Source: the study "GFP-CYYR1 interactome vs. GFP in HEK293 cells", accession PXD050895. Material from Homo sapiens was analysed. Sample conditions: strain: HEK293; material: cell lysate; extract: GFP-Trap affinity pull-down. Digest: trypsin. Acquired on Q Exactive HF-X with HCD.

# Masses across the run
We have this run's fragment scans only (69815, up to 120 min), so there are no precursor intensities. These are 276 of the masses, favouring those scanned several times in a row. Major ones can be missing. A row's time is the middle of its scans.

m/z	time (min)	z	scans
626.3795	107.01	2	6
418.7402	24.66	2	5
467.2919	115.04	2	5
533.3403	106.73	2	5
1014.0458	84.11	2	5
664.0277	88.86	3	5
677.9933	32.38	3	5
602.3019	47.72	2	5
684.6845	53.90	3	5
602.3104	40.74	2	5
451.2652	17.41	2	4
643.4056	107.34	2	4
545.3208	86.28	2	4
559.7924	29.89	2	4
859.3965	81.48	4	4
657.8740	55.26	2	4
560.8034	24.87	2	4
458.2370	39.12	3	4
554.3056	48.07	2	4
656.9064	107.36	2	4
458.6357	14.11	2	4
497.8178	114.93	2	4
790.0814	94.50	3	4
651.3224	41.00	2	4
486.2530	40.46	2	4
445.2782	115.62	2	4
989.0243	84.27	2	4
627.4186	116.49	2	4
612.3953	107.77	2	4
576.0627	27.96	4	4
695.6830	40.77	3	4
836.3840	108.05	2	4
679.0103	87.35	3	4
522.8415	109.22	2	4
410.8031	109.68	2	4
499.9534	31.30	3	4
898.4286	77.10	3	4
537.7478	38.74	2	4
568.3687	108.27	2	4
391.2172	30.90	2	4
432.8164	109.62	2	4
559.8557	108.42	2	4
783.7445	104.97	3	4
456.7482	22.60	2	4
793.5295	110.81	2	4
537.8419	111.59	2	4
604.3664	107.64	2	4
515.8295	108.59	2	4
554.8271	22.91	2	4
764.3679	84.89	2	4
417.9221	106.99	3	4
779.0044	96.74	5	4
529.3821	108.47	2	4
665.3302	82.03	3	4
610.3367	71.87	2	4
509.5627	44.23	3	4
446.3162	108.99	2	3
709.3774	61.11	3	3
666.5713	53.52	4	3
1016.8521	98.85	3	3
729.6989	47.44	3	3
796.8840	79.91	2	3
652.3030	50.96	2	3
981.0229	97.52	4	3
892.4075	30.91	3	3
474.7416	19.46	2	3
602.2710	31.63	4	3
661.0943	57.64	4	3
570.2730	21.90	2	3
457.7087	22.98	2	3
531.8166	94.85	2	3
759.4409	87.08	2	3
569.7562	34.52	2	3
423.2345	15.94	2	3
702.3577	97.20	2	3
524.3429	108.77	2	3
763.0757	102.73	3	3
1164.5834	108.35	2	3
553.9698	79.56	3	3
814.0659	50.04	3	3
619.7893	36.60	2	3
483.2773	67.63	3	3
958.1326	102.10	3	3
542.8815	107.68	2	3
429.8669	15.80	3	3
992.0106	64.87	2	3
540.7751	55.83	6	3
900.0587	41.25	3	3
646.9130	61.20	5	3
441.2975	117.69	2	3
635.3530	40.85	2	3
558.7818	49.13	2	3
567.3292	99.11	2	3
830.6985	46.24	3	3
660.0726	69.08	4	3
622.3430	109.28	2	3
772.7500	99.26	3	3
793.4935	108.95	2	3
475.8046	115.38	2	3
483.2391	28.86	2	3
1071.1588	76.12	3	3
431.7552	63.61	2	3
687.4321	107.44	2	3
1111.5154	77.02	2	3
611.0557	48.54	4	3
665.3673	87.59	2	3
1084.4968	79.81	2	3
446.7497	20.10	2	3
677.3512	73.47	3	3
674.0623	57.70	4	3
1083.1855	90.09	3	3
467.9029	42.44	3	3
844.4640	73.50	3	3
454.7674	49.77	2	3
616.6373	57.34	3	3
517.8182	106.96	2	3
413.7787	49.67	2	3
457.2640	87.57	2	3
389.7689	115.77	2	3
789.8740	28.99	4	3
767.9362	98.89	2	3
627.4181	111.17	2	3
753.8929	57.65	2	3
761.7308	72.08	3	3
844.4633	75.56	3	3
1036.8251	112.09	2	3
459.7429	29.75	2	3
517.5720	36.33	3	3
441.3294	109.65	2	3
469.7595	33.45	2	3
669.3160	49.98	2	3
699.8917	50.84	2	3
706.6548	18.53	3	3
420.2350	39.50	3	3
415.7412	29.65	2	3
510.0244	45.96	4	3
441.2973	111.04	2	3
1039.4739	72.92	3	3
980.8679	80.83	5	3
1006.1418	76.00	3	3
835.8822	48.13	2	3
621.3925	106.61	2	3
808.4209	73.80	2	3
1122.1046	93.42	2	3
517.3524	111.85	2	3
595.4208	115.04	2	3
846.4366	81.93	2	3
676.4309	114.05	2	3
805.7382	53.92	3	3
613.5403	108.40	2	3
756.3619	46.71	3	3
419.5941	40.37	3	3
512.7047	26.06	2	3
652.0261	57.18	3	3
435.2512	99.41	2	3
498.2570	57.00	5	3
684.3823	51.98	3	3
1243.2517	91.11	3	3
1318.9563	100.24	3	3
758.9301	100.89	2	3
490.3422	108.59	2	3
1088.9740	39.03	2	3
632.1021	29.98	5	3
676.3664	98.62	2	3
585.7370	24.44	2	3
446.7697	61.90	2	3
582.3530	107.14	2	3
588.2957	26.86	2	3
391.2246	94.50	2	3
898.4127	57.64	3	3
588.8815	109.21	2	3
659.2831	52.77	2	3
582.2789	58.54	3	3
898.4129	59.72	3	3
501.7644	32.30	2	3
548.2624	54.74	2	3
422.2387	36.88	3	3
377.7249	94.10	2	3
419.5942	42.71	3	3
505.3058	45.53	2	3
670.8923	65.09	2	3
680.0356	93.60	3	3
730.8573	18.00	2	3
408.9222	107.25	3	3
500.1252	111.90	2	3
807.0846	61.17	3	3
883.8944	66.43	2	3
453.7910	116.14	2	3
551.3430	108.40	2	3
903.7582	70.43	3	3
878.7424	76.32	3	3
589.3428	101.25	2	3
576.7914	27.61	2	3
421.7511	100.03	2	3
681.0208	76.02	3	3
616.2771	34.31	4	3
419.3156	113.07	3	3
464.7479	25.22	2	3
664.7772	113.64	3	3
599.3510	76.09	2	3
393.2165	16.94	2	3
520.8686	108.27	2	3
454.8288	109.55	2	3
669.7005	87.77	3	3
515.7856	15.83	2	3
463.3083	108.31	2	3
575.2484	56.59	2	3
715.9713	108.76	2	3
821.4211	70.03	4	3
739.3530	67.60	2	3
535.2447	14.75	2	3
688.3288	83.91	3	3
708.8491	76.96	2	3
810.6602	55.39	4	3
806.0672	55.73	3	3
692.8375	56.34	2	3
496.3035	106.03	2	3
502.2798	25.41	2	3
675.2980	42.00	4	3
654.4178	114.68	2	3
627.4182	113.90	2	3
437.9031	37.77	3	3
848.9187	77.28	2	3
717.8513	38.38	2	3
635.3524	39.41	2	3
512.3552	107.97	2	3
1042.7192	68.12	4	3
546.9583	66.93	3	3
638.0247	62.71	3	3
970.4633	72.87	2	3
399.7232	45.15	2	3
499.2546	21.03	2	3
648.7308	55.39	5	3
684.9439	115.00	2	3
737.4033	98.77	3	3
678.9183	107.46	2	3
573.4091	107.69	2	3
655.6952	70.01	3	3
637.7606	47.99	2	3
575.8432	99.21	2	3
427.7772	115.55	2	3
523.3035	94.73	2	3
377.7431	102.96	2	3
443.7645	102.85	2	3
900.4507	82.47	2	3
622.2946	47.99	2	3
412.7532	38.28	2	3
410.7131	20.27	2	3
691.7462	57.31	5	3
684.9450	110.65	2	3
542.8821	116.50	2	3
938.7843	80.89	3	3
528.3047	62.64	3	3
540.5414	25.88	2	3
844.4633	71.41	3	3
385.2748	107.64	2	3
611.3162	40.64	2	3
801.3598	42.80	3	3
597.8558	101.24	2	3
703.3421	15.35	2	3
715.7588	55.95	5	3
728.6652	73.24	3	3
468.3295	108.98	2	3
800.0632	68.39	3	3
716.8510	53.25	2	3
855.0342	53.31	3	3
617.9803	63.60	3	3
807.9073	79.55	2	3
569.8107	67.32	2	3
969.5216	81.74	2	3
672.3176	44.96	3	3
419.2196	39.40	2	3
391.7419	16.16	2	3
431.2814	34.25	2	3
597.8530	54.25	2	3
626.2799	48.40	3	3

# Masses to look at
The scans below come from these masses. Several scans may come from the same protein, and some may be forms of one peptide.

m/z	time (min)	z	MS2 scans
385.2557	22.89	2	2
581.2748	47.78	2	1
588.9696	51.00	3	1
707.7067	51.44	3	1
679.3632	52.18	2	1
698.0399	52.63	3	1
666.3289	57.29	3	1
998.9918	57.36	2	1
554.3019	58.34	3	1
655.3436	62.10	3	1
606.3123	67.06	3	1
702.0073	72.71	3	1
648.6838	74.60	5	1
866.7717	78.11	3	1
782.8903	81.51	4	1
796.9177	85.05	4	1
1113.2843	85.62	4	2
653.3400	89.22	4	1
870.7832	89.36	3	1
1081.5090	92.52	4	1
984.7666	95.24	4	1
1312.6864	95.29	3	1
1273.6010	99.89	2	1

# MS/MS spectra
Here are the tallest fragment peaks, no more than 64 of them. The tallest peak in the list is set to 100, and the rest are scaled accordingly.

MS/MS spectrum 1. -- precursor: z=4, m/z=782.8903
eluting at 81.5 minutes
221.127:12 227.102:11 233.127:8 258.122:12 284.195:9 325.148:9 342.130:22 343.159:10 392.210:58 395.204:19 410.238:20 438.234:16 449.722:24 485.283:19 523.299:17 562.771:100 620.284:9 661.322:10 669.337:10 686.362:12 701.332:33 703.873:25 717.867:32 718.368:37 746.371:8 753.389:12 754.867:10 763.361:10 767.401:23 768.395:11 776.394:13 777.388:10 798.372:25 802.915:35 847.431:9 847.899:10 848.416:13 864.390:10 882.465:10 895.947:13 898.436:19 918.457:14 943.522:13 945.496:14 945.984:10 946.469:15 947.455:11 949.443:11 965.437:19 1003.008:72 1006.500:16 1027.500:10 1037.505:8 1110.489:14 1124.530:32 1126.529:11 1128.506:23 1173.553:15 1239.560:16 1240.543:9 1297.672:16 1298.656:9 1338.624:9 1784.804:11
Marked peaks: y3 = 395.20, y4 = 523.30, y5 = 686.36, y6²⁺ = 392.21, y7 = 898.44, y7²⁺ = 449.72, y8 = 1027.50, y9 = 1124.53, y9²⁺ = 562.77, y10 = 1239.56, y10²⁺ = 620.28, y11 = 1338.62, y13²⁺ = 798.37, y14²⁺ = 847.90, b3 = 284.20, b11 = 1297.67, b12²⁺ = 717.87, b13²⁺ = 767.40, b14²⁺ = 802.92, b15²⁺ = 895.95, b16²⁺ = 945.50, b17²⁺ = 1003.01, b20²⁺ = 1173.55, y5-NH3 = 669.34, internal PE = 227.10, internal AW = 258.12, internal DPE = 342.13, b12²⁺ iso1 = 718.37
Sequences that fit:
1) IGLAEEIRHMFHVAWVDPEDPYKGYR [very high]

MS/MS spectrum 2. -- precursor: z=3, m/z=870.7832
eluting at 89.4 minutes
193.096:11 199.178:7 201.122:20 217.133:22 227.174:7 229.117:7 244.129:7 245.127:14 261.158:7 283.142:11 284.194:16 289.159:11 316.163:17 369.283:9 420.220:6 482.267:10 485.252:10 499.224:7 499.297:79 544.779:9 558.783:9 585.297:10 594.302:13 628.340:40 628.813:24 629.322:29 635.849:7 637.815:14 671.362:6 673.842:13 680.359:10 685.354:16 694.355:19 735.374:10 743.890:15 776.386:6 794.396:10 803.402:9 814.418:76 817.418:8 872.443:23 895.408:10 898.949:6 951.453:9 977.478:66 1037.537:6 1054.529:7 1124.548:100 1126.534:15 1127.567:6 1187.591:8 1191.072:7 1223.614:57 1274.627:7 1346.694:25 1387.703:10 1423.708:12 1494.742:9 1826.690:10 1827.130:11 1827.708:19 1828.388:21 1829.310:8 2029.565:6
Marked peaks: y2 = 289.16, y4 = 499.30, y5 = 628.34, y6 = 814.42, y7 = 977.48, y8 = 1124.55, y9 = 1223.61, y11 = 1423.71, y12 = 1494.74, b6 = 671.36, b8 = 872.44, b9²⁺ = 485.25, b10²⁺ = 558.78, b11 = 1187.59, b11²⁺ = 594.30, b12 = 1274.63, b12²⁺ = 637.82, b13 = 1387.70, b13²⁺ = 694.36, b14²⁺ = 743.89, b15²⁺ = 817.42, b16²⁺ = 898.95, y4-NH3 = 482.27, b11-H2O²⁺ = 585.30, b12-H2O²⁺ = 628.81, b13-H2O²⁺ = 685.35, b14-NH3²⁺ = 735.37, internal SL = 201.12, internal PF-CO = 217.13, internal LD = 229.12, internal PF = 245.13, internal PFA = 316.16
Sequences that fit:
1) KGKELDSNPFASLVFYWEPLNR [very high]

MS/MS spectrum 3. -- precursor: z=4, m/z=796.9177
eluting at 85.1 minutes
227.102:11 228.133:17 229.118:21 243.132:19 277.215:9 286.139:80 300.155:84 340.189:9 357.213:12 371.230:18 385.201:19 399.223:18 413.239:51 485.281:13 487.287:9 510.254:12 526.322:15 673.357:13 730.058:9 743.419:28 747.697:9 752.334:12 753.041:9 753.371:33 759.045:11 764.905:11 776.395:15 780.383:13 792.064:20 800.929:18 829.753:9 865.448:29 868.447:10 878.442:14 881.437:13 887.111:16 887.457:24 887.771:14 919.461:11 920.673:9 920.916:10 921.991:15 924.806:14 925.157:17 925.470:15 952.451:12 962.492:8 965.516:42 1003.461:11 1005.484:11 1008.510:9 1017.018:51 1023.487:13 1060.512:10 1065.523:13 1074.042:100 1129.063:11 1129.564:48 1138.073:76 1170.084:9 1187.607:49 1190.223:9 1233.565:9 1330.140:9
Marked peaks: y12²⁺ = 743.42, y13²⁺ = 800.93, y14²⁺ = 865.45, y15²⁺ = 921.99, y16²⁺ = 965.52, y17²⁺ = 1017.02, y18²⁺ = 1074.04, y19²⁺ = 1138.07, y19³⁺ = 759.05, y20²⁺ = 1187.61, y20³⁺ = 792.06, y21³⁺ = 829.75, y23²⁺ = 1330.14, y23³⁺ = 887.11, y24³⁺ = 924.81, y25³⁺ = 962.49, b3 = 300.16, b4 = 413.24, b5 = 526.32, y17-NH3²⁺ = 1008.51, y18-NH3²⁺ = 1065.52, y19-H2O²⁺ = 1129.06, y19-NH3²⁺ = 1129.56, internal VQ = 228.13, internal VE = 229.12, internal EL = 243.13, internal LGD = 286.14, internal LLGD = 399.22
Sequences that fit:
1) AVELLGDIVQNCSLEDSQIEKERDVILR [high]

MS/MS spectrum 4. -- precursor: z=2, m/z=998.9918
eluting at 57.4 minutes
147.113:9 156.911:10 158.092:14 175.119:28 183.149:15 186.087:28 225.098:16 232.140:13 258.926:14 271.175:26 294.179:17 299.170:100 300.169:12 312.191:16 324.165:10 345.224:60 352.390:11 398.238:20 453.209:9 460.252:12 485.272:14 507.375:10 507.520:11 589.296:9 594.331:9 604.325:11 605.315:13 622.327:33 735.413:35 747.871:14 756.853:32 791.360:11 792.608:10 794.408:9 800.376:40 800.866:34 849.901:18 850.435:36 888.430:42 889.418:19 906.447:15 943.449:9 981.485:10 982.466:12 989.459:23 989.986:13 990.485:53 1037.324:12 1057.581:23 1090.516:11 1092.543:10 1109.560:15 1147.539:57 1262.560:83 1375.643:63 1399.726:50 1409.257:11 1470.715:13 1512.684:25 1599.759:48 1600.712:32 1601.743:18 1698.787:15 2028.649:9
Marked peaks: y1 = 175.12, y2 = 232.14, y3 = 345.22, y4 = 460.25, y5 = 589.30, y7 = 791.36, y8 = 888.43, y9 = 989.46, y10 = 1090.52, y11 = 1147.54, y12 = 1262.56, y13 = 1375.64, y14 = 1512.68, y14²⁺ = 756.85, y15 = 1599.76, y15²⁺ = 800.38, y16 = 1698.79, y16²⁺ = 849.90, y17²⁺ = 906.45, b2 = 186.09, b3 = 299.17, b4 = 398.24, b5 = 485.27, b6 = 622.33, b7 = 735.41, b8 = 850.44, b11 = 1109.56, b6-H2O = 604.33, b6-NH3 = 605.32, b11-NH3 = 1092.54, a2 = 158.09, a3 = 271.18, a6 = 594.33, p-H2O²⁺ = 989.99, p-NH3²⁺ = 990.49, internal SH = 225.10, internal VSH = 324.17, internal SHLD = 453.21
Sequences that fit:
1) NALVSHLDGTTPVCEDIGR [very high]

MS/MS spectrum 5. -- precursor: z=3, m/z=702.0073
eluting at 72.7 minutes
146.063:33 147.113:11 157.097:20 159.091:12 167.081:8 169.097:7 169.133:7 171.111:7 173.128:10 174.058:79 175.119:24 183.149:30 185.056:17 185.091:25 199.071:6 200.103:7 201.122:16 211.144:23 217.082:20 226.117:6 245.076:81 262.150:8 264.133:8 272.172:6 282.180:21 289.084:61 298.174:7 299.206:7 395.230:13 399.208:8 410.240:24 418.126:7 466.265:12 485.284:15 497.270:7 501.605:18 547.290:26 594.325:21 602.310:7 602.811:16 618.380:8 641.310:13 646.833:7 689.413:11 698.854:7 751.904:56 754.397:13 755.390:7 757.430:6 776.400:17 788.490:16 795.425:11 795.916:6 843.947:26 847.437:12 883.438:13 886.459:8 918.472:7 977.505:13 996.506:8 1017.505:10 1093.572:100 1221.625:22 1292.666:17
Marked peaks: y1 = 175.12, y2 = 262.15, y3 = 399.21, y5 = 641.31, y6 = 754.40, y7 = 883.44, y9 = 1093.57, y9²⁺ = 547.29, y10 = 1221.63, y11 = 1292.67, y11²⁺ = 646.83, y13²⁺ = 751.90, y14²⁺ = 795.43, y15²⁺ = 843.95, b1 = 174.06, b2 = 289.08, b3 = 418.13, y10-H2O²⁺ = 602.31, y10-NH3²⁺ = 602.81, a1 = 146.06, internal PS-CO = 157.10, internal PS-H2O = 167.08, internal PL-CO = 183.15, internal PS = 185.09, internal AQ = 200.10, internal PL = 211.14, internal DE-CO = 217.08, internal QP = 226.12, internal DE = 245.08, internal PLA = 282.18, internal SPL = 298.17, internal PSPL = 395.23, internal PLAQ = 410.24, internal PSPLA = 466.27, internal PSPLAQ = 594.33
Sequences that fit:
1) [Acetyl]-MDEPSPLAQPLELNQHSR [very high]

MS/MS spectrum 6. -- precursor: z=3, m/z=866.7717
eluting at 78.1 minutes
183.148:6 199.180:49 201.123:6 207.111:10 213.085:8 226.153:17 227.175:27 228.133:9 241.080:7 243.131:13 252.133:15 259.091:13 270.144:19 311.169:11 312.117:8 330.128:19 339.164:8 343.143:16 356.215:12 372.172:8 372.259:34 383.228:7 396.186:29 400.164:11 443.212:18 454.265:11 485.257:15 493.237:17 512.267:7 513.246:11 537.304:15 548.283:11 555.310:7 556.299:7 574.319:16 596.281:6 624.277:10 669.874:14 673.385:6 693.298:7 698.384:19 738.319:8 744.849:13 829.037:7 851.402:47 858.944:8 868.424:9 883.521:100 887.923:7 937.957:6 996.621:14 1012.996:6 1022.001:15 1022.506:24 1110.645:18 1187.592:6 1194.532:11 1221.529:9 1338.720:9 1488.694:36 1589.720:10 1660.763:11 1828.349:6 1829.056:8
Marked peaks: y5 = 548.28, y6²⁺ = 339.16, y10 = 1221.53, y13 = 1488.69, y13²⁺ = 744.85, y14 = 1589.72, y15 = 1660.76, y17²⁺ = 937.96, y19²⁺ = 1022.00, b2 = 227.18, b3 = 356.22, b4 = 485.26, b5 = 556.30, y19-H2O²⁺ = 1013.00, a2 = 199.18, internal PAT-H2O = 252.13, internal PAT = 270.14, internal EEA-H2O = 312.12, internal EEA = 330.13, internal IEE = 372.17, internal PATI = 383.23, internal IEEA = 443.21, internal PATIA = 454.27, internal VFEH = 513.25, internal PATIAT = 555.31, y19²⁺ iso1 = 1022.51
Sequences that fit:
1) IIEEAPATIATPAVFEHMEQCAVK [high]

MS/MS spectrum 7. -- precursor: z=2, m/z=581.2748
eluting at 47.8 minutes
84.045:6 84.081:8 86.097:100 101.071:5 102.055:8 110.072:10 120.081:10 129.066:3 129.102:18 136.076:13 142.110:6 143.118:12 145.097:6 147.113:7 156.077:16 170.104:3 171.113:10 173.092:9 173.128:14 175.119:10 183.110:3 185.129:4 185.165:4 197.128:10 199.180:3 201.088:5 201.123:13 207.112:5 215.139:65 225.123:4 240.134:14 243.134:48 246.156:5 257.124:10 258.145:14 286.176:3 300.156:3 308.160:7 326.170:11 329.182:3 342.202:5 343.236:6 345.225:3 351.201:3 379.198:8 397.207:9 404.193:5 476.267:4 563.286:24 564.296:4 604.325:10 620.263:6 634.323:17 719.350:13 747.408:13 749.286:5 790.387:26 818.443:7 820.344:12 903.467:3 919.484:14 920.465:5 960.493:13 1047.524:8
Marked peaks: y1 = 156.08, y2 = 257.12, y3 = 404.19, y5 = 620.26, y7 = 820.34, b2 = 243.13, b3 = 342.20, b2-H2O = 225.12, a2 = 215.14, internal EVA = 300.16, immonium E-H2O = 84.05, immonium L/I = 86.10, immonium E = 102.06, immonium H = 110.07, immonium F = 120.08
Sequences that fit:
1) LEVAESEFTH [very high]

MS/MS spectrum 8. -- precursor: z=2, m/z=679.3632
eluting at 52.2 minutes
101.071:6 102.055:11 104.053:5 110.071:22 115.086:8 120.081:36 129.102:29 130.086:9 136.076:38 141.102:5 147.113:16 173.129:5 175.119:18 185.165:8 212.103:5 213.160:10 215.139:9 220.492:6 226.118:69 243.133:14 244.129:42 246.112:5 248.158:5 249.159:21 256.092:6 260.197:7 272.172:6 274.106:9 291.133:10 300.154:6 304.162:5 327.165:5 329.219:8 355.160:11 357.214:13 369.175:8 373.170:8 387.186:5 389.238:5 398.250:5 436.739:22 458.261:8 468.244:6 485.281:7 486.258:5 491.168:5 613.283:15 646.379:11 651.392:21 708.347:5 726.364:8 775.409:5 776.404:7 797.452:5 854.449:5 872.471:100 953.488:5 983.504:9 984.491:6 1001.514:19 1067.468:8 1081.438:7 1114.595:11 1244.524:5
Marked peaks: y1 = 147.11, y2 = 260.20, y3 = 389.24, y6 = 646.38, y7 = 775.41, y8 = 872.47, y8²⁺ = 436.74, y9 = 1001.51, y10 = 1114.60, b3 = 244.13, b4 = 357.21, b5 = 486.26, y1-H2O = 129.10, y1-NH3 = 130.09, y8-H2O = 854.45, y9-H2O = 983.50, y9-NH3 = 984.49, b3-H2O = 226.12, b5-H2O = 468.24, a4 = 329.22, a5 = 458.26, internal VL-CO = 185.17, internal VL = 213.16, internal LE-CO = 215.14, internal LE = 243.13, internal EGTV = 387.19, internal PEGTVE = 613.28, immonium E = 102.06
Sequences that fit:
1) GSVLEPEGTVEIK [very high]

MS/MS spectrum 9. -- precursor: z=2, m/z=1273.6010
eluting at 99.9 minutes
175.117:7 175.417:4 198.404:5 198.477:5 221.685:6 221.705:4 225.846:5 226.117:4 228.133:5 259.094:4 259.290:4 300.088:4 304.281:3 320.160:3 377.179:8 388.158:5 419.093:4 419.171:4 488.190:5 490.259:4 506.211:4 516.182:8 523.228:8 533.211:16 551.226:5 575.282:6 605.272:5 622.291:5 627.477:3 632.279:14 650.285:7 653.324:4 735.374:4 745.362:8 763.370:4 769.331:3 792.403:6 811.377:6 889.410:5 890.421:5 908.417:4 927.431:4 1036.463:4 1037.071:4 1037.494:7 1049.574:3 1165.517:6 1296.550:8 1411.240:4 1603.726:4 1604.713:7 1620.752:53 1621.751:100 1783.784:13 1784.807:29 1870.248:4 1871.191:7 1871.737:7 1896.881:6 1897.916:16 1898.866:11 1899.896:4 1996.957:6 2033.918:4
Marked peaks: y1 = 175.12, y5 = 575.28, y7 = 889.41, y9 = 1165.52, y10 = 1296.55, y13 = 1620.75, y14 = 1783.78, y15 = 1896.88, b4 = 388.16, b5 = 551.23, b6 = 650.29, b7 = 763.37, y13-NH3 = 1603.73, b5-H2O = 533.21, b6-H2O = 632.28, b7-H2O = 745.36, b8-H2O = 908.42, a5 = 523.23, a6 = 622.29, a7 = 735.37, internal GGYV = 377.18, y7 iso1 = 890.42, y13 iso1 = 1621.75
Sequences that fit:
1) SWGGYVLYPQVMEFWQGQTNR [high]

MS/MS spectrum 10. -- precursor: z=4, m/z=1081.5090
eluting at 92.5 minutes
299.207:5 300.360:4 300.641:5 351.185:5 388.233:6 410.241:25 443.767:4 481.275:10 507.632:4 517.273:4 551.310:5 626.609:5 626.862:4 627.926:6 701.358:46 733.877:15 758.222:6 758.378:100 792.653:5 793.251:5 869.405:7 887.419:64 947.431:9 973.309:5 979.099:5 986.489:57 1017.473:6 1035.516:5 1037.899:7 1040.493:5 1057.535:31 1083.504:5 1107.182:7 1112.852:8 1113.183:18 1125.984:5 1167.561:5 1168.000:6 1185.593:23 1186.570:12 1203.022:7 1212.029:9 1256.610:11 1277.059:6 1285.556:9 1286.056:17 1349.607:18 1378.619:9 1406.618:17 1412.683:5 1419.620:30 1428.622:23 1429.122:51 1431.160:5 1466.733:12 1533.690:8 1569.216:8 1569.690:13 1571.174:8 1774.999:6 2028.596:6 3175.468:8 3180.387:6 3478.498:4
Marked peaks: y3 = 388.23, y4 = 517.27, y6 = 701.36, y6²⁺ = 351.19, y7 = 758.38, y8 = 887.42, y9 = 986.49, y10 = 1057.54, y11 = 1185.59, y12 = 1256.61, y14 = 1466.73, y14²⁺ = 733.88, b19²⁺ = 1125.98, b21²⁺ = 1212.03, b22²⁺ = 1285.56, b23²⁺ = 1349.61, b25²⁺ = 1428.62, b27²⁺ = 1533.69, b28²⁺ = 1569.22, b30³⁺ = 1112.85, y8-H2O = 869.41, y10-NH3 = 1040.49, y11-H2O = 1167.56, b20-NH3²⁺ = 1168.00, b21-H2O²⁺ = 1203.02, b22-NH3²⁺ = 1277.06, b25-H2O²⁺ = 1419.62, internal PLAQ = 410.24, internal PLAQA = 481.28, b30³⁺ iso1 = 1113.18, b22²⁺ iso1 = 1286.06, b25²⁺ iso1 = 1429.12
Sequences that fit:
1) EMQENDASMRDVVFNYLHATAFQGTPLAQAVEGPSENVR picked at isotope +1 [high]

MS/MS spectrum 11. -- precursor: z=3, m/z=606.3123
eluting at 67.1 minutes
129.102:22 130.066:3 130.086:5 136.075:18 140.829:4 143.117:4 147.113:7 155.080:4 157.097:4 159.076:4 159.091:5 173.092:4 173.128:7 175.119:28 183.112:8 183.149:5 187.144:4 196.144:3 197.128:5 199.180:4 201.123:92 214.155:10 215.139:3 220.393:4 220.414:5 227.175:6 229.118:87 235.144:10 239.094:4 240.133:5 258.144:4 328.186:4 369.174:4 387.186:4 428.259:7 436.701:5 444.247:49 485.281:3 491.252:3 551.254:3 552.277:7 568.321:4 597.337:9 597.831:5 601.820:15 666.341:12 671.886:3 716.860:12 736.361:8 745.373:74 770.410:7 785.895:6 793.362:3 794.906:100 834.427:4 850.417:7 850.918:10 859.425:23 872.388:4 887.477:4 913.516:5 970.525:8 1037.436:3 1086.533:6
Marked peaks: y1 = 175.12, y4 = 568.32, y6 = 887.48, y6²⁺ = 444.25, y8²⁺ = 552.28, y9²⁺ = 601.82, y10²⁺ = 666.34, y11²⁺ = 716.86, y12²⁺ = 745.37, y13²⁺ = 794.91, y14²⁺ = 859.43, b2 = 229.12, b3 = 328.19, y8-NH3 = 1086.53, y12-H2O²⁺ = 736.36, y13-H2O²⁺ = 785.90, y14-H2O²⁺ = 850.42, y14-NH3²⁺ = 850.92, a2 = 201.12, internal VG-CO = 129.10, internal VG = 157.10, internal GT = 159.08, internal VGT-H2O = 240.13, internal VGT = 258.14, internal EVGT = 387.19, immonium Y = 136.08
Sequences that fit:
1) VEVGTEVTDYRFFVR [very high]

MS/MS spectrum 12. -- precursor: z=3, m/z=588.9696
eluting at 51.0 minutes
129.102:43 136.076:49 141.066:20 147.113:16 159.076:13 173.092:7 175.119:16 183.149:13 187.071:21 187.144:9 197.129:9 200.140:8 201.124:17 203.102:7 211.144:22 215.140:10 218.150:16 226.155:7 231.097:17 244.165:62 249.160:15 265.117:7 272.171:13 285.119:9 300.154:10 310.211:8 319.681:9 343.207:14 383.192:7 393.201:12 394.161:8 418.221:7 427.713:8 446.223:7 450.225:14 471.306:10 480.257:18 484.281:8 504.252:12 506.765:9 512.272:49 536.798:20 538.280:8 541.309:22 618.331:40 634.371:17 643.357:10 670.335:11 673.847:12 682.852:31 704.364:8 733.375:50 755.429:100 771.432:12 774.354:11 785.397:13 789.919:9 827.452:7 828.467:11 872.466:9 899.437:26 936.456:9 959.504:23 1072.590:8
Marked peaks: y1 = 175.12, y2 = 272.17, y3 = 343.21, y4 = 471.31, y5 = 634.37, y6 = 771.43, y7 = 872.47, y8 = 959.50, y8²⁺ = 480.26, y9 = 1072.59, y9²⁺ = 536.80, y10²⁺ = 618.33, y11²⁺ = 682.85, y12²⁺ = 733.38, y13²⁺ = 789.92, b2 = 187.07, b3 = 300.15, y11-H2O²⁺ = 673.85, b4-H2O = 383.19, a2 = 159.08, internal TEY = 394.16, immonium Y = 136.08
Sequences that fit:
1) ADLTEYLSTHYKAPR [very high]

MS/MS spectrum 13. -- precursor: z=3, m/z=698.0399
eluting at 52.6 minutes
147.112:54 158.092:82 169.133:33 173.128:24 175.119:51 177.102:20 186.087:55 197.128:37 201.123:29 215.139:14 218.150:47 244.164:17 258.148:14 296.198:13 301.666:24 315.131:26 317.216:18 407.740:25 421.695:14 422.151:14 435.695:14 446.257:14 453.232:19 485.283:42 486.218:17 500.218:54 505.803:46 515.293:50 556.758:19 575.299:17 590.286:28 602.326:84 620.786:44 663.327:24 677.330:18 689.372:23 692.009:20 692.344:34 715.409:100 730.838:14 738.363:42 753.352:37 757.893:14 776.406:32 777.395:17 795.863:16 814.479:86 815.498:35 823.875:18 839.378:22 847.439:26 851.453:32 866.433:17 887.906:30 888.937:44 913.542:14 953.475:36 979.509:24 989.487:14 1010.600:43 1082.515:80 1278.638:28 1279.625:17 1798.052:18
Marked peaks: y1 = 175.12, y4 = 515.29, y4²⁺ = 258.15, y5 = 602.33, y5²⁺ = 301.67, y6 = 715.41, y7 = 814.48, y7²⁺ = 407.74, y8 = 913.54, y9 = 1010.60, y9²⁺ = 505.80, b6 = 753.35, b7 = 866.43, b9 = 1082.52, b10²⁺ = 590.29, b11 = 1278.64, y1-NH3 = 158.09, internal PVV = 296.20
Sequences that fit:
1) KYEQGFITDPVVLSPKDR [very high]
Looks chimeric with: NAEFDRHEIQIYEEVAK, 3+, precursor 697.68. Ions: y1 = 147.11, b2 = 186.09, y2 = 218.15, b3 = 315.13, y3 = 317.22, y4 = 446.26, y5 = 575.30, y6 = 738.36, y7 = 851.45, y8 = 979.51

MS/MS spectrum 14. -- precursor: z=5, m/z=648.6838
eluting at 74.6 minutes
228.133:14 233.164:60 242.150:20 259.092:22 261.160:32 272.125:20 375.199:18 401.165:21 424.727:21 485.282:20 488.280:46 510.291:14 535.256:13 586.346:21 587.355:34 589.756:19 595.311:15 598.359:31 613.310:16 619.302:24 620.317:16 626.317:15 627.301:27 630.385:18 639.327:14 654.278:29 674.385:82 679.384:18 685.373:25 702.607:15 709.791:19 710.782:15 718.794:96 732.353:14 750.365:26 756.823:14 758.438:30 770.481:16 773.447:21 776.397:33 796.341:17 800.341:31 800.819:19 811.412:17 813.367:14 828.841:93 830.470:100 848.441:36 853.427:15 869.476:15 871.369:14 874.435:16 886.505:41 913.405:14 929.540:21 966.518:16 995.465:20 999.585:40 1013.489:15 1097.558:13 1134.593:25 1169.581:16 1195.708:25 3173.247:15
Marked peaks: no assignments
Sequences that fit: no reliable match

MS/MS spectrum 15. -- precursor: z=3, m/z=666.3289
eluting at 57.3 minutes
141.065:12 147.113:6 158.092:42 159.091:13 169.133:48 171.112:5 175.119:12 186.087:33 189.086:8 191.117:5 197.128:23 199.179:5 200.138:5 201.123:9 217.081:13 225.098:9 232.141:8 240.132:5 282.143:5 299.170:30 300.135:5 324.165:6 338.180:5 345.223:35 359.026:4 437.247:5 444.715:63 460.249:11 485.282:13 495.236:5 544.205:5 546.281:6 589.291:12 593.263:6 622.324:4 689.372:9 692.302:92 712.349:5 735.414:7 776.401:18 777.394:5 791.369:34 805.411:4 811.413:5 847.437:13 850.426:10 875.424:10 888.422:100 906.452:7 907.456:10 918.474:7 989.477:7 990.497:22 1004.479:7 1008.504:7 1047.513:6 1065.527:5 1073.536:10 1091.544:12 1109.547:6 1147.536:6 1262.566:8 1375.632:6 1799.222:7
Same neutral mass as scan 4, at another charge and at about the same time. Recurring here: that scan's y5, y7, y8, y9, y11, y12, y13 and y17²⁺.
Marked peaks: y1 = 175.12, y2 = 232.14, y3 = 345.22, y4 = 460.25, y5 = 589.29, y6 = 692.30, y7 = 791.37, y8 = 888.42, y8²⁺ = 444.72, y9 = 989.48, y9²⁺ = 495.24, y11 = 1147.54, y12 = 1262.57, y13 = 1375.63, y17²⁺ = 906.45, b2 = 186.09, b3 = 299.17, b6 = 622.32, b7 = 735.41, b8 = 850.43, b9 = 907.46, b10 = 1008.50, b11 = 1109.55, b3-NH3 = 282.14, b10-H2O = 990.50, b11-H2O = 1091.54, b11-H2O²⁺ = 546.28, a2 = 158.09, internal PV-CO = 169.13, internal IG = 171.11, internal PV = 197.13, internal SH = 225.10, internal PVC = 300.14, internal VSH = 324.17, internal SHL = 338.18, internal LVSH = 437.25, internal PVCED = 544.21
Sequences that fit:
1) NALVSHLDGTTPVCEDIGR [very high]

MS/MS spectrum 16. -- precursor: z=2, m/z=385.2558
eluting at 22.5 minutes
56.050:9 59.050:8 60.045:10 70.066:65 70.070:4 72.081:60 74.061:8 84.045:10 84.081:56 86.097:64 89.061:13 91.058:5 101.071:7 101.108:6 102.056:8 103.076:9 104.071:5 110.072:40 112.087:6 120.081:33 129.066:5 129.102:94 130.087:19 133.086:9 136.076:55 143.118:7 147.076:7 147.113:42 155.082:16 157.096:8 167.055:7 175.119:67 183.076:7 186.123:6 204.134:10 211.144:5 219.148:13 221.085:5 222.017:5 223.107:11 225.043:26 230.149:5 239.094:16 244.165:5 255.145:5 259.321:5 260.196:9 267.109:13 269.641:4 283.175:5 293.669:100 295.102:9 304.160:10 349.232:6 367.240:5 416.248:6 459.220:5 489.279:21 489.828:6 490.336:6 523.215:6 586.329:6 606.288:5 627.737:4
Marked peaks: no assignments
Sequences that fit: unknown

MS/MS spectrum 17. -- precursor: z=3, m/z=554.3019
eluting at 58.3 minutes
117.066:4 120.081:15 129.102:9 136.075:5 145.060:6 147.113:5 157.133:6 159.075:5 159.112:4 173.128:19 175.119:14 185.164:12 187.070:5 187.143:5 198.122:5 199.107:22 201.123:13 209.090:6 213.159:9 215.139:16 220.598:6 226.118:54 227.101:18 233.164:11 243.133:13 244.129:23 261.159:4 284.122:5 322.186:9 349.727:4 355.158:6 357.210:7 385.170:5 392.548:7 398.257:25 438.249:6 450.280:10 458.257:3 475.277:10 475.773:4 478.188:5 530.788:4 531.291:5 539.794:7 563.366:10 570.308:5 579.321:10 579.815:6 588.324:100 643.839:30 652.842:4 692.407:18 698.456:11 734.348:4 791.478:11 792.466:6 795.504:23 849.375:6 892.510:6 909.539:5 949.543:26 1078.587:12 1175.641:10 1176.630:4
Relative to scan 8, this peptide measures about 303.17 Da heavier. The peaks in common include that scan's b3 and b4. Shifted by that mass: scan 8's y1 to 450.28 (y3 here), y2 to 563.37 (y4 here), y3 to 692.41 (y5 here), y6 to 949.54 (y8 here), y7 to 1078.59 (y9 here).
Marked peaks: y1 = 175.12, y2 = 322.19, y3 = 450.28, y4 = 563.37, y5 = 692.41, y6 = 791.48, y8 = 949.54, y8²⁺ = 475.28, y9 = 1078.59, y9²⁺ = 539.79, y10 = 1175.64, y10²⁺ = 588.32, y11²⁺ = 652.84, b2 = 145.06, b3 = 244.13, b4 = 357.21, y7-NH3²⁺ = 438.25, y9-H2O²⁺ = 530.79, y9-NH3²⁺ = 531.29, y10-H2O²⁺ = 579.32, y10-NH3²⁺ = 579.82, y11-H2O²⁺ = 643.84, b3-H2O = 226.12, a2 = 117.07, internal GT = 159.08, internal TV-CO = 173.13, internal VL-CO = 185.16, internal EG = 187.07, internal EP-CO = 199.11, internal TV = 201.12, internal EP-H2O = 209.09, internal VL = 213.16, internal LE-CO = 215.14, internal EP = 227.10, internal LE = 243.13, internal PEG = 284.12, internal PEGT = 385.17, immonium F = 120.08
Sequences that fit:
1) GSVLEPEGTVEIKFR [very high]

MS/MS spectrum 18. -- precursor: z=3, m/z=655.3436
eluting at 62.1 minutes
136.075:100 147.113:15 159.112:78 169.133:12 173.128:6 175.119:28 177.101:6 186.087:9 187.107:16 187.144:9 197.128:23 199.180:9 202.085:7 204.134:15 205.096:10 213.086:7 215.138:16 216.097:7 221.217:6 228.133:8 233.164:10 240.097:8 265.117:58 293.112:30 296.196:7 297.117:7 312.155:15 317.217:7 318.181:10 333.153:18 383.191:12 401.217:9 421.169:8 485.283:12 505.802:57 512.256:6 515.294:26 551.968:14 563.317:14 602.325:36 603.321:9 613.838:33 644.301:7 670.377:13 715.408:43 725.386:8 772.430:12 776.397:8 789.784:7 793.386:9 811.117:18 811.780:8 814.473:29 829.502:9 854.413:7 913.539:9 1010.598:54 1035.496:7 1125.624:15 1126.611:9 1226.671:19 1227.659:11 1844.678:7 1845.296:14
Compared with scan 13, this peptide measures about 128.09 Da lighter. Recurring here: scan 13's y1, y4, y5, y6, y7, y8, y9 and y9²⁺.
Marked peaks: y1 = 175.12, y4 = 515.29, y5 = 602.33, y6 = 715.41, y7 = 814.47, y8 = 913.54, y9 = 1010.60, y9²⁺ = 505.80, y10 = 1125.62, y10²⁺ = 563.32, y11 = 1226.67, y11²⁺ = 613.84, y12²⁺ = 670.38, y14²⁺ = 772.43, b2 = 293.11, b3 = 421.17, y3-NH3 = 401.22, a2 = 265.12, internal PV-CO = 169.13, internal GF-CO = 177.10, internal QG = 186.09, internal IT-CO = 187.14, internal PV = 197.13, internal GF = 205.10, internal DP = 213.09, internal IT = 215.14, internal PVV = 296.20, internal DPV = 312.16, internal GFI = 318.18, internal QGF = 333.15, immonium Y = 136.08
Sequences that fit:
1) YEQGFITDPVVLSPKDR [very high]

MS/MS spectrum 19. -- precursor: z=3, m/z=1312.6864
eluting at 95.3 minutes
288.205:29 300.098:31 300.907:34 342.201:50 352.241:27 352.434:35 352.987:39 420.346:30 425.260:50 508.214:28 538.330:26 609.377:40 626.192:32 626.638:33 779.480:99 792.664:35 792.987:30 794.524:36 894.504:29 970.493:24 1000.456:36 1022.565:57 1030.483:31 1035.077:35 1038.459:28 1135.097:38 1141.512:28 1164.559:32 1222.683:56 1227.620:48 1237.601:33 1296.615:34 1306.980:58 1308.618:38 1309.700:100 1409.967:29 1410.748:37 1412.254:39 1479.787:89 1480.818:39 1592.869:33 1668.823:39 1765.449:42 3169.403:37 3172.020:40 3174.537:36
Marked peaks: y2 = 288.21, y3 = 425.26, y4 = 538.33, y5 = 609.38, y7 = 779.48, y8 = 894.50, y9 = 1022.57, y11 = 1222.68, y12 = 1309.70, y14 = 1479.79, y15 = 1592.87, b3 = 342.20, b8 = 970.49, b11 = 1227.62, b16 = 1668.82, p-NH3³⁺ = 1306.98
Sequences that fit:
1) LDLLEEKEGSLSPASVGSDTLSDLGISSLQDGLALHIR [high]

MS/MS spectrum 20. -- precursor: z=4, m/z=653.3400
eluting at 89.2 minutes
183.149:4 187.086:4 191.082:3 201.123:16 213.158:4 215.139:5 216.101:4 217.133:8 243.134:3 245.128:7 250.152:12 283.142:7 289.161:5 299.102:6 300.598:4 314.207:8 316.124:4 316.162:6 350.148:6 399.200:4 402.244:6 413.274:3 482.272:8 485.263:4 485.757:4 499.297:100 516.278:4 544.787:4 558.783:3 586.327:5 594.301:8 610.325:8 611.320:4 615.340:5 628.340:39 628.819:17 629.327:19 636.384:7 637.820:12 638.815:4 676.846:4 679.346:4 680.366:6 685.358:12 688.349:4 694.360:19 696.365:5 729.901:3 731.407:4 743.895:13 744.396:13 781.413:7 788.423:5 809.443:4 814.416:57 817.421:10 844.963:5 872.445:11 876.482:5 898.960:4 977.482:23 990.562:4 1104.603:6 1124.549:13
Same neutral mass as scan 2, at another charge and at about the same time. Recurring here: scan 2's b15²⁺, b16²⁺, y2, y4, y5, y6, y7 and y8.
Marked peaks: y2 = 289.16, y3 = 402.24, y4 = 499.30, y4²⁺ = 250.15, y5 = 628.34, y6 = 814.42, y7 = 977.48, y8 = 1124.55, b8 = 872.45, b10²⁺ = 558.78, b11²⁺ = 594.30, b12²⁺ = 637.82, b13²⁺ = 694.36, b14²⁺ = 743.90, b15²⁺ = 817.42, b16²⁺ = 898.96, y4-NH3 = 482.27, y5-H2O = 610.33, y6-NH3²⁺ = 399.20, b12-H2O²⁺ = 628.82, b13-H2O²⁺ = 685.36, internal SL = 201.12, internal LV = 213.16, internal EL-CO = 215.14, internal PF-CO = 217.13, internal EL = 243.13, internal PF = 245.13, internal PFA = 316.16, internal YW = 350.15, internal PFASL = 516.28, b14²⁺ iso1 = 744.40
Sequences that fit:
1) KGKELDSNPFASLVFYWEPLNR [very high]

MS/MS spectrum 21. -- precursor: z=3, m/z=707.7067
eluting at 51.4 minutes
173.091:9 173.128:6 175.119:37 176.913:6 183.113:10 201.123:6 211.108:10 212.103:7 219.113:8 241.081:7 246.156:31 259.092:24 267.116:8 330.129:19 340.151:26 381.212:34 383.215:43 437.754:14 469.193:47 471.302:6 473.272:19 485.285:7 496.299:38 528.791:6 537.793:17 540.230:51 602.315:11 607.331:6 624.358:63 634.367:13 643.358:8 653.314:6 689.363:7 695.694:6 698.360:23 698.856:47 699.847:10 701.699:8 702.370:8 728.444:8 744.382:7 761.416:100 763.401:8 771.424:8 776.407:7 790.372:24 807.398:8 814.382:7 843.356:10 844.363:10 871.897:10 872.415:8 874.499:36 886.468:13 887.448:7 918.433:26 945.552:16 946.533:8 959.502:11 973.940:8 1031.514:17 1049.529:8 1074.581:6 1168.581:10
Compared with scan 12, the neutral mass is about 356.21 Da heavier. Recurring here: scan 12's y1, y4, y5, y6 and y8.
Marked peaks: y1 = 175.12, y4 = 471.30, y5 = 634.37, y6 = 771.42, y8 = 959.50, b2 = 201.12, b8 = 886.47, b9 = 1049.53, b13²⁺ = 744.38, b2-H2O = 183.11, b9-H2O = 1031.51, a2 = 173.13, p-H2O³⁺ = 701.70
Sequences that fit:
1) LSRADLTEYLSTHYKAPR [high]

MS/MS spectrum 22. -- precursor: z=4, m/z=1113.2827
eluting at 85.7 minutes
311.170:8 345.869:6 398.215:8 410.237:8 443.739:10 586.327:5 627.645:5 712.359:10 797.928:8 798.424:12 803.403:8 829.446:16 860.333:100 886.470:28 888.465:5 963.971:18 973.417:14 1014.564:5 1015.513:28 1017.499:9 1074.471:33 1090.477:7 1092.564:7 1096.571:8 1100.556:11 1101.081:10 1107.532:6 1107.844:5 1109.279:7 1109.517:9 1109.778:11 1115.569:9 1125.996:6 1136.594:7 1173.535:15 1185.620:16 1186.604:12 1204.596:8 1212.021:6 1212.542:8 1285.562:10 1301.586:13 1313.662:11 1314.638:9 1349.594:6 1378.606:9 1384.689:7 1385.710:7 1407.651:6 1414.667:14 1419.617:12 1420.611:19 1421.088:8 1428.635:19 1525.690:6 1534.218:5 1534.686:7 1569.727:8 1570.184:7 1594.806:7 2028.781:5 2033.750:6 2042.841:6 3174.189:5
Marked peaks: y7 = 829.45, y8 = 886.47, y8²⁺ = 443.74, y9 = 1015.51, y11 = 1185.62, y12 = 1313.66, y13 = 1384.69, y15²⁺ = 797.93, y21²⁺ = 1100.56, y23²⁺ = 1204.60, y23³⁺ = 803.40, b17 = 2042.84, b18²⁺ = 1090.48, b19²⁺ = 1126.00, b21²⁺ = 1212.02, b22²⁺ = 1285.56, b23²⁺ = 1349.59, b25²⁺ = 1428.64, y10-H2O = 1096.57, b25-H2O²⁺ = 1419.62, internal PLAQ = 410.24, y15²⁺ iso1 = 798.42
Sequences that fit:
1) EMQENDASMRDVVFNYLHATAFQGTPLAQAVEGPSENVRK [high]

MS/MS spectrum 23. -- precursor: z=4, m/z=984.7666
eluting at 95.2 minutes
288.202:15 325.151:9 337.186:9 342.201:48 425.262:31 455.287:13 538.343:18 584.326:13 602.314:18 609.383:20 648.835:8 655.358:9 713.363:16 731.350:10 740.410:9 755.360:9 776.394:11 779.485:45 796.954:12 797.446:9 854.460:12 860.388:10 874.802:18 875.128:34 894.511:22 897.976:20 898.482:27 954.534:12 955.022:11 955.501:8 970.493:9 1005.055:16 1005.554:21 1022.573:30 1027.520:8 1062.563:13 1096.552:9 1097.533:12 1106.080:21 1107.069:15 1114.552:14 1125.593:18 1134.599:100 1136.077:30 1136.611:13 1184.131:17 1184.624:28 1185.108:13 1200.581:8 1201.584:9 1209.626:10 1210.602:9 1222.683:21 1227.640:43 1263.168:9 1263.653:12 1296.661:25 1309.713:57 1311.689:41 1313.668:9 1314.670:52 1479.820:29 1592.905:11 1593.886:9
Same neutral mass as scan 19, in a different charge state and at about the same time. Recurring here: scan 19's y4, y5, y7, y8, y9, y11, y12 and y14.
Marked peaks: y2 = 288.20, y3 = 425.26, y4 = 538.34, y5 = 609.38, y7 = 779.49, y8 = 894.51, y9 = 1022.57, y11 = 1222.68, y12 = 1309.71, y12²⁺ = 655.36, y14 = 1479.82, y14²⁺ = 740.41, y15 = 1592.91, y15²⁺ = 796.95, y16²⁺ = 854.46, y17²⁺ = 897.98, y18²⁺ = 954.53, y19²⁺ = 1005.06, y20²⁺ = 1062.56, y21²⁺ = 1106.08, y22²⁺ = 1134.60, y23²⁺ = 1184.13, y25²⁺ = 1263.17, y26²⁺ = 1311.69, y26³⁺ = 874.80, b3 = 342.20, b4 = 455.29, b5 = 584.33, b6 = 713.36, b8 = 970.49, b9 = 1027.52, b10 = 1114.55, b11 = 1227.64, b12 = 1314.67, y9-NH3 = 1005.55, y22-H2O²⁺ = 1125.59, b10-H2O = 1096.55, b10-NH3 = 1097.53, b11-H2O = 1209.63, b11-NH3 = 1210.60, b12-H2O = 1296.66, b12-H2O²⁺ = 648.84, b15-H2O²⁺ = 776.39, y17²⁺ iso1 = 898.48, y23²⁺ iso1 = 1184.62
Sequences that fit:
1) LDLLEEKEGSLSPASVGSDTLSDLGISSLQDGLALHIR [very high]

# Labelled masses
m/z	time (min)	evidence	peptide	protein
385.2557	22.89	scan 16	unknown	-
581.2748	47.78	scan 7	LEVAESEFTH	PIP5K1A (or a close relative)
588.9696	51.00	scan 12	ADLTEYLSTHYKAPR	UQCRC1
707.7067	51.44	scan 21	LSRADLTEYLSTHYKAPR	UQCRC1
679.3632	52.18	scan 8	GSVLEPEGTVEIK	ACACA
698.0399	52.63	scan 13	KYEQGFITDPVVLSPKDR	IMPDH2
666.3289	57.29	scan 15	NALVSHLDGTTPVCEDIGR	UQCRC1
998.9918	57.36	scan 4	NALVSHLDGTTPVCEDIGR	UQCRC1
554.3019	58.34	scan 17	GSVLEPEGTVEIKFR	ACACA
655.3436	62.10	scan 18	YEQGFITDPVVLSPKDR	IMPDH2
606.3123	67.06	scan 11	VEVGTEVTDYRFFVR	ACACA
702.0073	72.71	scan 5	[Acetyl]-MDEPSPLAQPLELNQHSR	ACACA
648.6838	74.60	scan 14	unknown	-
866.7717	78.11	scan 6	IIEEAPATIATPAVFEHMEQCAVK	ACACA
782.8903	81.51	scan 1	IGLAEEIRHMFHVAWVDPEDPYKGYR	ACACA
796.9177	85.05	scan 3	AVELLGDIVQNCSLEDSQIEKERDVILR	UQCRC1
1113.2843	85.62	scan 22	EMQENDASMRDVVFNYLHATAFQGTPLAQAVEGPSENVRK	UQCRC1
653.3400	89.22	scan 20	KGKELDSNPFASLVFYWEPLNR	PNPO
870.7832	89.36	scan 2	KGKELDSNPFASLVFYWEPLNR	PNPO
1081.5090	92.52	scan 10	EMQENDASMRDVVFNYLHATAFQGTPLAQAVEGPSENVR picked at isotope +1	UQCRC1
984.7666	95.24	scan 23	LDLLEEKEGSLSPASVGSDTLSDLGISSLQDGLALHIR	ACACA
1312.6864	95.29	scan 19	LDLLEEKEGSLSPASVGSDTLSDLGISSLQDGLALHIR	ACACA
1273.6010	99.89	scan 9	SWGGYVLYPQVMEFWQGQTNR	PNPO

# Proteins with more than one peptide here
- Scans 1, 5, 6, 8, 11, 17, 19 and 23: 7 peptides of Acetyl-CoA carboxylase 1 (ACACA, Q13085). These scans cover residues 1-18, 39-76, 387-410, 1410-1424, 1724-1749 and 2115-2129 of its 2346 residues.
- Scans 2, 9 and 20: 2 peptides of Pyridoxine-5'-phosphate oxidase (PNPO, Q9NVS9). These scans cover residues 117-138 and 205-225 of its 261 residues.
- Scans 3, 4, 10, 12, 15, 21 and 22: 6 peptides of Cytochrome b-c1 complex subunit 1, mitochondrial (UQCRC1, P31930). These scans cover residues 143-228 and 397-415 of its 480 residues.
- Scans 13 and 18: 2 peptides of Inosine-5'-monophosphate dehydrogenase 2 (IMPDH2, P12268). These scans cover residues 109-126 of its 514 residues.